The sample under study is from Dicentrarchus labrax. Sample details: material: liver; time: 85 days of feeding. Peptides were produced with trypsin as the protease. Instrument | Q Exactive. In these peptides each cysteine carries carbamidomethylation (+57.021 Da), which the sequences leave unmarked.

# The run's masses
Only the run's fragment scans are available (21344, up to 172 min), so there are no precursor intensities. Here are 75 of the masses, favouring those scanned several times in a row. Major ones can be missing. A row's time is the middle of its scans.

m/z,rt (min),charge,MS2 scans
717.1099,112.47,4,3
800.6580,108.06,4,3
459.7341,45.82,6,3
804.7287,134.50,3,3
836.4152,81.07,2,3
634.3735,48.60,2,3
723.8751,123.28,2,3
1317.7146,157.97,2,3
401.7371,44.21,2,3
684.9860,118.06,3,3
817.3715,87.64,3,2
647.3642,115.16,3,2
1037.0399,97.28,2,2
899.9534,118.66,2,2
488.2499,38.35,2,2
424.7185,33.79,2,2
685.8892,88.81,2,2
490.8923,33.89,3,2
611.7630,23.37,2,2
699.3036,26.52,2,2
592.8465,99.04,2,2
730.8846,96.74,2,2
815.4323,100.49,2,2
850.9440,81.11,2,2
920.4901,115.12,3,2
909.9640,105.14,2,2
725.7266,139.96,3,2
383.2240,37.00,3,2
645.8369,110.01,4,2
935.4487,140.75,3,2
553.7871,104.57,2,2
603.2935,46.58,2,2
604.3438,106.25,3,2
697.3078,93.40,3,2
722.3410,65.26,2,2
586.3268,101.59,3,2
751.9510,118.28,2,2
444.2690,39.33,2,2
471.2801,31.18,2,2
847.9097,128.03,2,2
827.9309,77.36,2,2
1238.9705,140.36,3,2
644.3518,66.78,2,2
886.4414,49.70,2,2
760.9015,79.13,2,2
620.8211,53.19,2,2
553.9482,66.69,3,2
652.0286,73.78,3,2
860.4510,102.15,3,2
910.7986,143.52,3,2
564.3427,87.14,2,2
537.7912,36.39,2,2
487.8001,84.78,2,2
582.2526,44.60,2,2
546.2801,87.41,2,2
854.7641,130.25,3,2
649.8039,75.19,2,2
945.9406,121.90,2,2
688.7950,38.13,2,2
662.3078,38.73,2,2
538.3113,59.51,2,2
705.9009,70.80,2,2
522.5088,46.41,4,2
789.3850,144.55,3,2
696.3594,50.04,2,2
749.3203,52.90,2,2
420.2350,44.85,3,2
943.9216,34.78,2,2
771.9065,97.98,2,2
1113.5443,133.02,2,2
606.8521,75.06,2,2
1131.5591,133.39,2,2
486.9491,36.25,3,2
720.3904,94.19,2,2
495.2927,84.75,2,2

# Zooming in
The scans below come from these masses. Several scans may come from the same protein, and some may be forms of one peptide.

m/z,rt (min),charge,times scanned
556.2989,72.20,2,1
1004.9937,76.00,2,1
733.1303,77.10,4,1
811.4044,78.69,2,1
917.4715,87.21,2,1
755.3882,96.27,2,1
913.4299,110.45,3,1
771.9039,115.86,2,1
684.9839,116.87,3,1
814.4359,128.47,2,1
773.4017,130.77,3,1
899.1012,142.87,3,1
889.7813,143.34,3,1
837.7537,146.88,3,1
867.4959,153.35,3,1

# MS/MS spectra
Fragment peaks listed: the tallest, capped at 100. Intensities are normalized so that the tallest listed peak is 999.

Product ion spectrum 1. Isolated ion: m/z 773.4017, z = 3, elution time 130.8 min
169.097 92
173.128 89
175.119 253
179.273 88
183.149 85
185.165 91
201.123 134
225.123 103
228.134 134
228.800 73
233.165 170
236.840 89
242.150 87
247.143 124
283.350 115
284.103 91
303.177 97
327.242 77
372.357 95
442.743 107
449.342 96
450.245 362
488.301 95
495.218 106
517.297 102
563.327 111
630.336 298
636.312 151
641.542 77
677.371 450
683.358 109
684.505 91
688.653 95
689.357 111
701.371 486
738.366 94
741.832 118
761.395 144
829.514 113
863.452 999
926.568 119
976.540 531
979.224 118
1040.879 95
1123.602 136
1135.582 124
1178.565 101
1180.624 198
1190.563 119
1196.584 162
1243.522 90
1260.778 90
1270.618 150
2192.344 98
Ranking:
1. APPHINAPPDQGFLWNIFQR (prob. 0.99)
From: Programmed cell death protein 6 (PDCD6, E6ZID5)
Explained peaks:
863.452: y6
976.540: y7
701.371: b7
677.371: y5
450.245: y3
630.336: b6
175.119: y1
1180.624: y9
1123.602: y8
228.134: int. IN
563.327: y4
683.358: b7-H2O
495.218: int. PPDQG
1178.565: b12-NH3
303.177: y2
169.097: b2

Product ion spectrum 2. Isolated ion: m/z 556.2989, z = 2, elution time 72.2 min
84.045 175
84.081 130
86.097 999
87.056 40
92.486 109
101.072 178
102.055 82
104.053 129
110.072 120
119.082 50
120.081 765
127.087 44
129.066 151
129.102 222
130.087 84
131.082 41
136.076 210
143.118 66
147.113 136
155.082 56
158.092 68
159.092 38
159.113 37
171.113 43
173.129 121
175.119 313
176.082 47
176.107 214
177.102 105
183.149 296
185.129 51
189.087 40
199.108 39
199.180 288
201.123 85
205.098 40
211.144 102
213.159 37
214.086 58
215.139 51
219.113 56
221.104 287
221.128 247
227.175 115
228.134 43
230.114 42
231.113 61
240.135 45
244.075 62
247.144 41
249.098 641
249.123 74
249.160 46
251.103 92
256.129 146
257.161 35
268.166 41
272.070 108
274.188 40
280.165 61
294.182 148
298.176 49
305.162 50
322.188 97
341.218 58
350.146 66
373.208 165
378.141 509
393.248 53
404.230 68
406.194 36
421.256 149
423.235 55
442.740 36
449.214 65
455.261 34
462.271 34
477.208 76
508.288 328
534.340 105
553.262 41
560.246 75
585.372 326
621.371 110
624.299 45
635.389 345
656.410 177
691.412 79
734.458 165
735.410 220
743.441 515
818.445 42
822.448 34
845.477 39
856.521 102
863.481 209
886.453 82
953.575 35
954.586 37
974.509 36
Ranking:
1. FTQNLSVFR (prob. 0.99)
From: Exportin 7 (A0A8C4DZ46)
Explained peaks:
86.097: L/I immonium
120.081: F immonium
508.288: y4
175.119: y1
221.128: a2
735.410: y6
863.481: y7
101.072: Q immonium
84.045: Q-NH3 immonium
421.256: y3
621.371: y5
322.188: y2
249.123: b2
158.092: y1-NH3
404.230: y3-NH3
231.113: b2-H2O
423.235: y7-H2O^2
305.162: y2-NH3
87.056: N immonium

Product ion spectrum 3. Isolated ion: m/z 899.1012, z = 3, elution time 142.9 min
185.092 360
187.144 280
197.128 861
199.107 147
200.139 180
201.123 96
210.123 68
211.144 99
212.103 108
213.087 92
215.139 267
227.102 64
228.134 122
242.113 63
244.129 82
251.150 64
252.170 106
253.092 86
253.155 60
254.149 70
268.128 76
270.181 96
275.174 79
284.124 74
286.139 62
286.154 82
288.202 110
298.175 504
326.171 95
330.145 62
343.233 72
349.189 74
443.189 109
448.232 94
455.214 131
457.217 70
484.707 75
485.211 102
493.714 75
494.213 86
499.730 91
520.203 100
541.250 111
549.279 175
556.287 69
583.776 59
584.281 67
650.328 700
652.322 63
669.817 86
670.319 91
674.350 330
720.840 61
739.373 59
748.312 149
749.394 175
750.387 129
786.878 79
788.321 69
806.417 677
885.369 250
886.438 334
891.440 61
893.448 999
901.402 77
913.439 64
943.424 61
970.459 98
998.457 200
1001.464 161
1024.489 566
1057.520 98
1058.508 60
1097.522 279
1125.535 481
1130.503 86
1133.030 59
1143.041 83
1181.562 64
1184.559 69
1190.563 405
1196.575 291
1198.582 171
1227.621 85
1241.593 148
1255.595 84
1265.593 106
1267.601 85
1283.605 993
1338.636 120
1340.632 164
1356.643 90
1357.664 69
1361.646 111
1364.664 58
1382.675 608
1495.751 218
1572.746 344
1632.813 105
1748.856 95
Ranking: no peptide assigned

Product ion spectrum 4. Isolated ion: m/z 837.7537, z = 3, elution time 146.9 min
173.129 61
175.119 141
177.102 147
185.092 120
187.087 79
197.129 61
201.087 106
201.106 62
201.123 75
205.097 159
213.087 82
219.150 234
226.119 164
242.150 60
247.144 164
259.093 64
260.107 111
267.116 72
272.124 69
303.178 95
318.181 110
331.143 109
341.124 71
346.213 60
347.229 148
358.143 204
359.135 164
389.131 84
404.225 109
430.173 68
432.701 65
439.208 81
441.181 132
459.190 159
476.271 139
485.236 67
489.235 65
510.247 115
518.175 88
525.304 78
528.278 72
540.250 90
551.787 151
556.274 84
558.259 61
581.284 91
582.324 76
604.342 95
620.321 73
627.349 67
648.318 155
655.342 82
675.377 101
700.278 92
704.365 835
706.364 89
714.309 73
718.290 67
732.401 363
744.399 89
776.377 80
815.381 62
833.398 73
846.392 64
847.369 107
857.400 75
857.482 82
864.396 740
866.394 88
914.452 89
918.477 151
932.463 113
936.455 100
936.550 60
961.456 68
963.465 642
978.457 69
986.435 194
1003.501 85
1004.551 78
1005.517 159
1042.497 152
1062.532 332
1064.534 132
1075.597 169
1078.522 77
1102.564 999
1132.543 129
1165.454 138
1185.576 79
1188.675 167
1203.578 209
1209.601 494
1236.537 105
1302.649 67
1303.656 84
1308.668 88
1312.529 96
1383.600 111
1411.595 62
Ranking:
1. GFLCGLGAGVAEAVFVVCPMETVK (prob. 0.99)
From: Uncharacterized protein (slc25a1b, A0A8P4GNK8)
Explained peaks:
704.365: y6
864.396: y7
963.465: y8
1209.601: y10
1062.532: y9
1203.578: b13
358.143: int. PME
459.190: int. PMET
205.097: b2
648.318: b6
347.229: y3
177.102: a2
476.271: y4
1132.543: b12
932.463: b10
318.181: b3
331.143: int. LCG
847.369: y7-NH3
914.452: b10-H2O
518.175: int. CPME
1308.668: y11
1003.501: b11
389.131: int. CPM
1303.656: b14 iso1
776.377: b8
1185.576: b13-H2O
187.087: b2-H2O
833.398: b9
620.321: a6
272.124: int. AEA
1302.649: b14
432.701: y7^2
846.392: y7-H2O
815.381: b9-H2O
558.259: int. PMETV
242.150: int. LGA
346.213: int. VFV

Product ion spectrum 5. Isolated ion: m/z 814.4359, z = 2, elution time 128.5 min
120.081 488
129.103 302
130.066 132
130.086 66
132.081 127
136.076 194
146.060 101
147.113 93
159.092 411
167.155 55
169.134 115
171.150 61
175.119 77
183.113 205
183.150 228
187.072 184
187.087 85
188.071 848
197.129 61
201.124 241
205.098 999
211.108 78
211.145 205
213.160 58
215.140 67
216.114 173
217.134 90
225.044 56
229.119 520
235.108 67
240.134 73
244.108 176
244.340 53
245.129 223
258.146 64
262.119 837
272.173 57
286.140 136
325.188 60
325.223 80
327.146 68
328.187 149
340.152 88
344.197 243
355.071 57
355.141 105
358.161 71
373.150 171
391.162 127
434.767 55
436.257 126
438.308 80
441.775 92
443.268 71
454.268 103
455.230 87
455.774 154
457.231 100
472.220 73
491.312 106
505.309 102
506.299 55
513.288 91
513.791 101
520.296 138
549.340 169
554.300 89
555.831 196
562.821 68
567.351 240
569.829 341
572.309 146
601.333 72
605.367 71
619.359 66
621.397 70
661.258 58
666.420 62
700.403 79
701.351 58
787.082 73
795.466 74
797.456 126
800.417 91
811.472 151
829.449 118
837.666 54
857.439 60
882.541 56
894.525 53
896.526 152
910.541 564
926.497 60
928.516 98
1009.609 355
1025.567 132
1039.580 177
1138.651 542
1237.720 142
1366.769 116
Ranking:
1. IPVKEPFVVEVEGW (prob. 0.90)
From: Peptidyl-prolyl cis-trans isomerase (ppic, A0A8P4GAT6)
Explained peaks:
205.098: y1
262.119: y2
910.541: b8
1138.651: b10
229.119: int. VE
120.081: F immonium
159.092: W immonium
1009.609: b9
569.829: b10^2
344.197: int. PFV
201.124: int. VE-CO
567.351: b5
183.150: a2
245.129: int. PF
211.145: b2
187.072: int. EG
244.108: y2-H2O
373.150: y3-H2O
549.340: b5-H2O
455.774: b8^2
811.472: b7
328.187: int. VVE
572.309: int. PFVVE
1237.720: b11
286.140: int. VEG
391.162: y3
1366.769: b12
169.134: int. PV-CO
454.268: int. PVKE
505.309: b9^2
457.231: int. VEVE
217.134: int. PF-CO
340.152: int. EVE-H2O
187.087: y1-H2O
325.223: int. PVK
438.308: b4
211.108: int. VE-H2O
472.220: y4-H2O
240.134: int. KE-H2O
358.161: int. EVE
443.268: int. PFVV
619.359: b11^2
258.146: int. KE
197.129: int. PV
882.541: a8

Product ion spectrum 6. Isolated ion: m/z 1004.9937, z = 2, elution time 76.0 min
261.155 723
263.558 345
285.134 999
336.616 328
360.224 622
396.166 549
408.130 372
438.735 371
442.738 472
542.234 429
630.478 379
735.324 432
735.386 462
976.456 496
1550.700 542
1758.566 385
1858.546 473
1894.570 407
Ranking:
1. HFEQYGTLTDCVVVVNK (prob. 0.90)
From: RRM domain-containing protein (A0A8C4DCM2)
Explained peaks:
285.134: b2
261.155: y2
360.224: y3
396.166: b3-H2O
1550.700: b13
976.456: b8
542.234: b4

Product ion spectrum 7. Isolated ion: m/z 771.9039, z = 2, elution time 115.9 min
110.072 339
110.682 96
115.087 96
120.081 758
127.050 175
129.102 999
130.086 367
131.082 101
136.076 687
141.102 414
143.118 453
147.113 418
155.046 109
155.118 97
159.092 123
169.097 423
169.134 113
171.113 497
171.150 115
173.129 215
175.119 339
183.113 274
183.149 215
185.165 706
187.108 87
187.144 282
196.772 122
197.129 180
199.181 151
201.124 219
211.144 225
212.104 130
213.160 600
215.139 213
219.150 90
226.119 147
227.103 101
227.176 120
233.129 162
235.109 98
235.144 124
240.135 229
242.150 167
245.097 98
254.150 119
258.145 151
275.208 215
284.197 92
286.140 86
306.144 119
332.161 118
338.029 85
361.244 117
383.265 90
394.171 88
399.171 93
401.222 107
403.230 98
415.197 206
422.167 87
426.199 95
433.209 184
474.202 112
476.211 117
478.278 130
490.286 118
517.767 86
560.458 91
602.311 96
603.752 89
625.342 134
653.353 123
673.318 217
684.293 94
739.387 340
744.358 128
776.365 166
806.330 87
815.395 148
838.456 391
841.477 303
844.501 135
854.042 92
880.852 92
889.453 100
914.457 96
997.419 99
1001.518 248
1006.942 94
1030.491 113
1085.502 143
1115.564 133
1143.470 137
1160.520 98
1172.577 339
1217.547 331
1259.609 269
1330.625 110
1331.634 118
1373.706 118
Ranking:
1. AVLSGNYVNFGVFR (prob. 0.98)
From: Exportin 7 (A0A8C4DZ46)
Explained peaks:
120.081: F immonium
136.076: Y immonium
171.113: b2
143.118: a2
838.456: y7
739.387: y6
175.119: y1
1172.577: y10
1259.609: y11
1001.518: y8
240.135: int. LSG-H2O
258.145: int. LSG
625.342: y5
1115.564: y9
478.278: y4
284.197: b3
422.167: int. SGNY

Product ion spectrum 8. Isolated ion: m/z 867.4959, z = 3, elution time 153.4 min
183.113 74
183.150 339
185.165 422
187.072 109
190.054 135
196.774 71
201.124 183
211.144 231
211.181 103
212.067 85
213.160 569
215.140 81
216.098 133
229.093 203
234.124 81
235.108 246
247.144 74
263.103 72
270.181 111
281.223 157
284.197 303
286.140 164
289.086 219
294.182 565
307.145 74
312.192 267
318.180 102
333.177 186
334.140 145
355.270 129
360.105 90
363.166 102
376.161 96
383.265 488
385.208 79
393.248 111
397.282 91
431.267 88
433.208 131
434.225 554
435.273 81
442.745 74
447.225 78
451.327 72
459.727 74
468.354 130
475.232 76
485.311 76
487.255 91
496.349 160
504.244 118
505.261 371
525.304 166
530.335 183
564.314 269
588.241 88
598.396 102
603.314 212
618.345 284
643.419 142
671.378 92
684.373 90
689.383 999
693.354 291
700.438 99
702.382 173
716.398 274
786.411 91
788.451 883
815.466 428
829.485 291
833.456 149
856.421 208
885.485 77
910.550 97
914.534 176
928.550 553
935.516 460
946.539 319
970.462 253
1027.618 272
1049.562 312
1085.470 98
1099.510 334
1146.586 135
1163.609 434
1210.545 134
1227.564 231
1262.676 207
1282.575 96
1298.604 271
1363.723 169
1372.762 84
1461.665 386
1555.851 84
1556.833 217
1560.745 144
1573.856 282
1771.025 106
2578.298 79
Ranking:
1. IVIGLFGEVVPLTVNNFVALATGEK (prob. 0.99)
From: Peptidyl-prolyl cis-trans isomerase (ppic, A0A8P4GAT6)
Explained peaks:
689.383: y7
788.451: y8
213.160: b2
294.182: int. PLT-H2O
434.225: y4
928.550: b9
383.265: b4
935.516: y9
1163.609: y11
185.165: a2
505.261: y5
183.150: int. PL-CO
1049.562: y10
284.197: int. IGL
829.485: b8
618.345: y6
1573.856: y15
1027.618: b10
312.192: int. PLT
211.144: int. PL
1556.833: y15-NH3
1262.676: y12
229.093: int. NN
333.177: y3
201.124: int. TV
1363.723: y13
525.304: int. PLTVN
286.140: int. GEV
496.349: b5
334.140: int. FGE
643.419: b6
1146.586: y11-NH3
433.208: int. FGEV
468.354: a5
355.270: a4
270.181: int. VIG
187.072: int. GE
318.180: int. GLF
700.438: b7
376.161: int. NNF
671.378: y7-H2O
487.255: y5-H2O
431.267: int. IGLF
1555.851: y15-H2O
215.140: int. LT
385.208: int. GEVV
447.225: int. LFGE
475.232: int. VNNF
183.113: int. TV-H2O
247.144: int. FV

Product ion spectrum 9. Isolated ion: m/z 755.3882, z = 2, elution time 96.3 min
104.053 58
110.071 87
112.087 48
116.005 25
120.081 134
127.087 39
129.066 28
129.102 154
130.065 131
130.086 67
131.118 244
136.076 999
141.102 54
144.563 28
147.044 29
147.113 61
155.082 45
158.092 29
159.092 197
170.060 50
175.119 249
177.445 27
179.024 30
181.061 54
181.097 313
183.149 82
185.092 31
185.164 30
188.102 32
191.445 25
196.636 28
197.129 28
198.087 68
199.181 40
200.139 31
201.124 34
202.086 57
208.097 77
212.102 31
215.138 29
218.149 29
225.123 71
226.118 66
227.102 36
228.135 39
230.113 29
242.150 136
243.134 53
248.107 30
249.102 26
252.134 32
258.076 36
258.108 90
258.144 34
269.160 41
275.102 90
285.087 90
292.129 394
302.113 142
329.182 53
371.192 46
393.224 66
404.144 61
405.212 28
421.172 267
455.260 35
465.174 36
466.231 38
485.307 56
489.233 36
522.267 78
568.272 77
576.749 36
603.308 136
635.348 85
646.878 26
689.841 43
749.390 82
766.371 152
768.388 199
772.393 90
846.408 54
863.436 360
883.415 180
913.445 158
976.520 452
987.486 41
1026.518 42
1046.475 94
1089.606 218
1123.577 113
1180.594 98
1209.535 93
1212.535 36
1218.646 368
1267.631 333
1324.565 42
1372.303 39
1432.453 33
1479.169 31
Ranking:
1. YQEIINNLEFAR (prob. 0.99)
From: Cell cycle associated protein 1a (A0A8C4HJ81)
Explained peaks:
136.076: Y immonium
976.520: y8
292.129: b2
1218.646: y10
863.436: y7
421.172: b3
175.119: y1
1089.606: y9
120.081: F immonium
275.102: b2-NH3
258.108: int. QE
635.348: y5
749.390: y6
522.267: y4
225.123: int. EI-H2O
393.224: y3
404.144: b3-NH3
846.408: y7-NH3
243.134: int. EI
112.087: R-NH3 immonium
371.192: int. QEI
228.135: int. IN
455.260: int. IINN
200.139: int. IN-CO
230.113: int. QE-CO
215.138: int. EI-CO
158.092: y1-NH3

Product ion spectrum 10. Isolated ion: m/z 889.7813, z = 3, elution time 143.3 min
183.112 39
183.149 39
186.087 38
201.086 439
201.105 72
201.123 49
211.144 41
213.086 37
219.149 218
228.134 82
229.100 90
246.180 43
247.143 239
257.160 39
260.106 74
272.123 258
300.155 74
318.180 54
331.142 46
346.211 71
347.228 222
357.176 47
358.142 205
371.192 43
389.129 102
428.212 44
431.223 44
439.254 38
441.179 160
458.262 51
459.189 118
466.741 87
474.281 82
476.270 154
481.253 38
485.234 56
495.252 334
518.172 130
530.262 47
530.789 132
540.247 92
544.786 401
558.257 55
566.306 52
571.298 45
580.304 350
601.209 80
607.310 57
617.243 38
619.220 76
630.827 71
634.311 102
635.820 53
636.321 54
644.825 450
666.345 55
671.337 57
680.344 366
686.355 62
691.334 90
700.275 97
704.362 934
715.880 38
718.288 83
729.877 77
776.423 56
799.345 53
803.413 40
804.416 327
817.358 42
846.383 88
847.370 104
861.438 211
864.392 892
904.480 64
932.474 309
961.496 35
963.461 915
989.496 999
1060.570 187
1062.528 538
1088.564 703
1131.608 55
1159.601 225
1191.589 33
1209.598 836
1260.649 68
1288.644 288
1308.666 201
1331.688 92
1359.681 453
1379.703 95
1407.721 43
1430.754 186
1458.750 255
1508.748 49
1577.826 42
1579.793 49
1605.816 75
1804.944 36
Compared with scan 4, this peptide measures about 156.08 Da heavier. Shared peaks include that scan's y3, y4, y6, y7, y8, y9, y10 and y11. Moved by the same mass: scan 4's b6 to 804.416 (b7 here), b8 to 932.474 (b9 here), b9 to 989.496 (b10 here), b10 to 1088.564 (b11 here), b11 to 1159.601 (b12 here).
Ranking:
1. RGFLCGLGAGVAEAVFVVCPMETVK (prob. 0.90)
From: Uncharacterized protein (slc25a1b, A0A8P4GNK8)
Explained peaks:
989.496: b10
704.362: y6
963.461: y8
864.392: y7
1209.598: y10
1088.564: b11
1062.528: y9
1359.681: b14
644.825: b13^2
201.086: int. AE
544.786: b11^2
680.344: b14^2
580.304: b12^2
495.252: b10^2
804.416: b7
932.474: b9
1288.644: b13
272.123: int. AEA
1458.750: b15
247.143: int. VF
1159.601: b12
347.228: y3
219.149: int. VF-CO
861.438: b8
358.142: int. PME
1308.666: y11
1060.570: a11
1430.754: a15
476.270: y4
518.172: int. CPME
459.189: int. PMET
847.370: y7-NH3
634.311: b5
389.129: int. CPM
1379.703: y12
1331.688: a14
691.334: b6
229.100: int. PM
846.383: y7-H2O
466.741: b9^2
228.134: int. GLG
474.281: b4
729.877: b15^2
1605.816: b16
300.155: int. VAE
260.106: int. VC
201.105: int. PM-CO
346.211: int. VFV
1260.649: a13
904.480: a9
686.355: y6-H2O
607.310: y5
671.337: b14-H2O^2
776.423: a7
558.257: int. PMETV
1131.608: a12
636.321: b13-H2O^2 iso1
318.180: int. GFL
635.820: b13-H2O^2
458.262: y4-H2O
1508.748: y13
1579.793: y14
201.123: int. TV
357.176: int. GVAE
331.142: int. LCG
571.298: b12-H2O^2
431.223: b8^2
371.192: int. VAEA
246.180: y2
1577.826: a16
803.413: b16^2
183.112: int. TV-H2O
186.087: int. GAG
961.496: a10
1191.589: y10-H2O

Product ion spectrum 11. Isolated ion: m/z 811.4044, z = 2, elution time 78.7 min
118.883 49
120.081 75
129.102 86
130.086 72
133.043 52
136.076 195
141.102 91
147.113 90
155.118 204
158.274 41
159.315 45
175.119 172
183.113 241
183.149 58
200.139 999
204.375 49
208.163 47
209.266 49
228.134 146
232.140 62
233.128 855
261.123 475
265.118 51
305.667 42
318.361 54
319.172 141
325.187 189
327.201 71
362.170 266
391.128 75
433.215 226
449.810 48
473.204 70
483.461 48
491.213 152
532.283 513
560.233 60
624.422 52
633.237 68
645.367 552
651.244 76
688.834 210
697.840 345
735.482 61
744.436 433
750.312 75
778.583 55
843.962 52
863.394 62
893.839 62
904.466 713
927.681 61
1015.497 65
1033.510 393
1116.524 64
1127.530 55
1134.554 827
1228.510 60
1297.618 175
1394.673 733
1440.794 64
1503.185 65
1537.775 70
Ranking:
1. NLPYTECVIVNSGR (prob. 0.99)
From: Peptidyl-prolyl cis-trans isomerase (ppic, A0A8P4GAT6)
Explained peaks:
200.139: a2
233.128: int. PY-CO
1134.554: y10
1394.673: y12
904.466: y8
645.367: y6
532.283: y5
261.123: int. PY
744.436: y7
1033.510: y9
697.840: y12^2
362.170: int. PYT
433.215: y4
688.834: y12-H2O^2
136.076: Y immonium
325.187: b3
1297.618: y11
175.119: y1
491.213: int. PYTE
228.134: b2
319.172: y3
651.244: int. PYTEC
750.312: int. PYTECV
391.128: int. TEC
327.201: int. IVN
1015.497: y9-H2O
232.140: y2
133.043: C(cam) immonium
265.118: int. YT

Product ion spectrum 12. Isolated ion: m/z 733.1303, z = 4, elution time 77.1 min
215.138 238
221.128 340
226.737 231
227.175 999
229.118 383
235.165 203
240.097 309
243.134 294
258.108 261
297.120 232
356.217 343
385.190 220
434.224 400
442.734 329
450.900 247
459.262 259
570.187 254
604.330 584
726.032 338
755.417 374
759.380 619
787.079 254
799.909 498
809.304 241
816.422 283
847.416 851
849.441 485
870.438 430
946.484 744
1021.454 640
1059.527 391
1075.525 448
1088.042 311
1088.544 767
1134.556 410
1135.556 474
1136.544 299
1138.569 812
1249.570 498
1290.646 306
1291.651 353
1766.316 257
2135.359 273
Ranking:
1. ILEQGITGPEGHVLSRPEEVEAEAVNR (prob. 0.90)
From: Dihydropyrimidinase like 2b (dpysl2b, A0A8C4ERD1)
Explained peaks:
227.175: b2
1138.569: y21^2
1088.544: y20^2 iso1
946.484: y17^2
759.380: y21^3
799.909: y14^2
849.441: y15^2
870.438: y8-NH3
1059.527: y19^2
356.217: b3
1088.042: y20^2
459.262: y4

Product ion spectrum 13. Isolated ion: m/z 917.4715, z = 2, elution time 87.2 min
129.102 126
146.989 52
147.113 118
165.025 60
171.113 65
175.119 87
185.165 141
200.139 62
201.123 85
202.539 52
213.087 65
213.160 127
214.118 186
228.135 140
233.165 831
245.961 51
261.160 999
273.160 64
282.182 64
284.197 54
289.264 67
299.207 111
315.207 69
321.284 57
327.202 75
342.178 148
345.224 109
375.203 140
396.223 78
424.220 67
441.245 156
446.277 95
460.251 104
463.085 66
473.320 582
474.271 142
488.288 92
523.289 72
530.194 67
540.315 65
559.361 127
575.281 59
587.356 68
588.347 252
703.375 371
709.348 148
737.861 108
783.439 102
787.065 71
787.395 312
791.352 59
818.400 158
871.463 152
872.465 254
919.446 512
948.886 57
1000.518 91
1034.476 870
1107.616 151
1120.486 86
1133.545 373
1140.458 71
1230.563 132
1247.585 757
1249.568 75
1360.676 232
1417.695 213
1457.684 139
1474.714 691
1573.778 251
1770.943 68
Ranking:
1. LFVGGLNVDTDDDGLRK (prob. 0.99)
From: RRM domain-containing protein (A0A8C4DCM2)
Explained peaks:
261.160: b2
1034.476: y9
233.165: a2
1247.585: y11
1474.714: y14
473.320: y4
919.446: y8
1133.545: y10
703.375: y6
787.395: y15^2
588.347: y5
1573.778: y15
1360.676: y12
1417.695: y13
214.118: int. NV
818.400: y7
342.178: int. GGLN
709.348: y13^2
474.271: b5
228.135: int. LN
1457.684: y14-NH3
1230.563: y11-NH3
559.361: a6
129.102: y1-H2O
147.113: y1
737.861: y14^2
783.439: b8-NH3
446.277: a5
327.202: int. LNV
587.356: b6
171.113: int. GL
200.139: int. LN-CO

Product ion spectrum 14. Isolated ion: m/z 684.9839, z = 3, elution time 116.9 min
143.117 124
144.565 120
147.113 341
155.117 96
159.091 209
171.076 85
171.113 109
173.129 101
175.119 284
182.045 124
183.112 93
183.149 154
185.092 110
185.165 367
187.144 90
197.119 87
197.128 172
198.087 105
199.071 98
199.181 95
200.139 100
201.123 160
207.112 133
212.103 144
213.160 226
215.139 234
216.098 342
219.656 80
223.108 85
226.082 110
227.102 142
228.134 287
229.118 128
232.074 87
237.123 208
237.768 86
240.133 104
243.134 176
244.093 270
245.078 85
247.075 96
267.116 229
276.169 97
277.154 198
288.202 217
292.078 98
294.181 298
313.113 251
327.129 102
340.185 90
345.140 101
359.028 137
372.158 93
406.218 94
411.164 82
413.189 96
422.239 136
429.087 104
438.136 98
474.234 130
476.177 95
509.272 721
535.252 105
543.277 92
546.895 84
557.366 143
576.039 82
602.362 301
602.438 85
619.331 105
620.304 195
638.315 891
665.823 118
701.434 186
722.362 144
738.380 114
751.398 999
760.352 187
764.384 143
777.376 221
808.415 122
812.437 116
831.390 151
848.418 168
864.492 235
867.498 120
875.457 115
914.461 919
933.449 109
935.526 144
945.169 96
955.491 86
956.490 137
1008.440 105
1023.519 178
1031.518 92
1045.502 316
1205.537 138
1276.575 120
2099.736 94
Ranking: unknown

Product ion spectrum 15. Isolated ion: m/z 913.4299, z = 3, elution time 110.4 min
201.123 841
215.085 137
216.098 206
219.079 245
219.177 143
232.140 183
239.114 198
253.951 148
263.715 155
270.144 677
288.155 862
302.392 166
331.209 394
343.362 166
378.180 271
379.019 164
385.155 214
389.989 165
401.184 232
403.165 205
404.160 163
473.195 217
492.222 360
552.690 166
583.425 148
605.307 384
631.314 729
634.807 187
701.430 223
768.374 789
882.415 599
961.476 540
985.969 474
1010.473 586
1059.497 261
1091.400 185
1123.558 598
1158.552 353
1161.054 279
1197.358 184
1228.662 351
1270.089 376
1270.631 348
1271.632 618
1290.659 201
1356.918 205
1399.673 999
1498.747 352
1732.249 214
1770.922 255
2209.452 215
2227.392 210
Ranking:
1. SISMTTFSQQEVEFLQNHGNEVGR (prob. 0.99)
From: ArfGAP with FG repeats 2 (agfg2, A0A8P4K7D5)
Explained peaks:
1399.673: y12
288.155: b3
201.123: b2
631.314: y6
270.144: b3-H2O
882.415: y8
1123.558: y10
1010.473: y9
985.969: y17^2
331.209: y3
1498.747: y13
1270.631: y11
1059.497: y18^2
219.079: int. SM
401.184: b4-H2O
473.195: int. SQQE
216.098: int. SQ
232.140: y2

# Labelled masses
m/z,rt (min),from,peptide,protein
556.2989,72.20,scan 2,FTQNLSVFR,Exportin 7 (A0A8C4DZ46)
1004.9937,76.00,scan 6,HFEQYGTLTDCVVVVNK,RRM domain-containing protein (A0A8C4DCM2)
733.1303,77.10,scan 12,ILEQGITGPEGHVLSRPEEVEAEAVNR,dpysl2b
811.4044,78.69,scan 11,NLPYTECVIVNSGR,ppic
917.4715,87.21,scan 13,LFVGGLNVDTDDDGLRK,RRM domain-containing protein (A0A8C4DCM2)
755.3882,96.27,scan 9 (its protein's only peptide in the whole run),YQEIINNLEFAR,Cell cycle associated protein 1a (A0A8C4HJ81) (rests on one peptide)
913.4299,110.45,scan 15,SISMTTFSQQEVEFLQNHGNEVGR,agfg2
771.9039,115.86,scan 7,AVLSGNYVNFGVFR,Exportin 7 (A0A8C4DZ46)
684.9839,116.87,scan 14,unknown,-
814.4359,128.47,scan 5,IPVKEPFVVEVEGW,ppic
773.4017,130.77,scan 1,APPHINAPPDQGFLWNIFQR,PDCD6
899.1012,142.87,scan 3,unknown,-
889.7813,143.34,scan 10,RGFLCGLGAGVAEAVFVVCPMETVK,slc25a1b
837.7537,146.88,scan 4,GFLCGLGAGVAEAVFVVCPMETVK,slc25a1b
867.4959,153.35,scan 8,IVIGLFGEVVPLTVNNFVALATGEK,ppic

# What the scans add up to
- Scans 2 and 7: 2 peptides of Exportin 7 (A0A8C4DZ46). These scans cover residues 858-871 and 1074-1082 of its 1103 residues.
- Scans 4 and 10: 2 peptides of Uncharacterized protein (slc25a1b, A0A8P4GNK8). These scans cover residues 155-179 of its 343 residues.
- Scans 5, 8 and 11: 3 peptides of Peptidyl-prolyl cis-trans isomerase (ppic, A0A8P4GAT6). These scans cover residues 50-74 and 181-208 of its 208 residues.
- Scans 6 and 13: 2 peptides of RRM domain-containing protein (A0A8C4DCM2). These scans cover residues 62-95 of its 357 residues.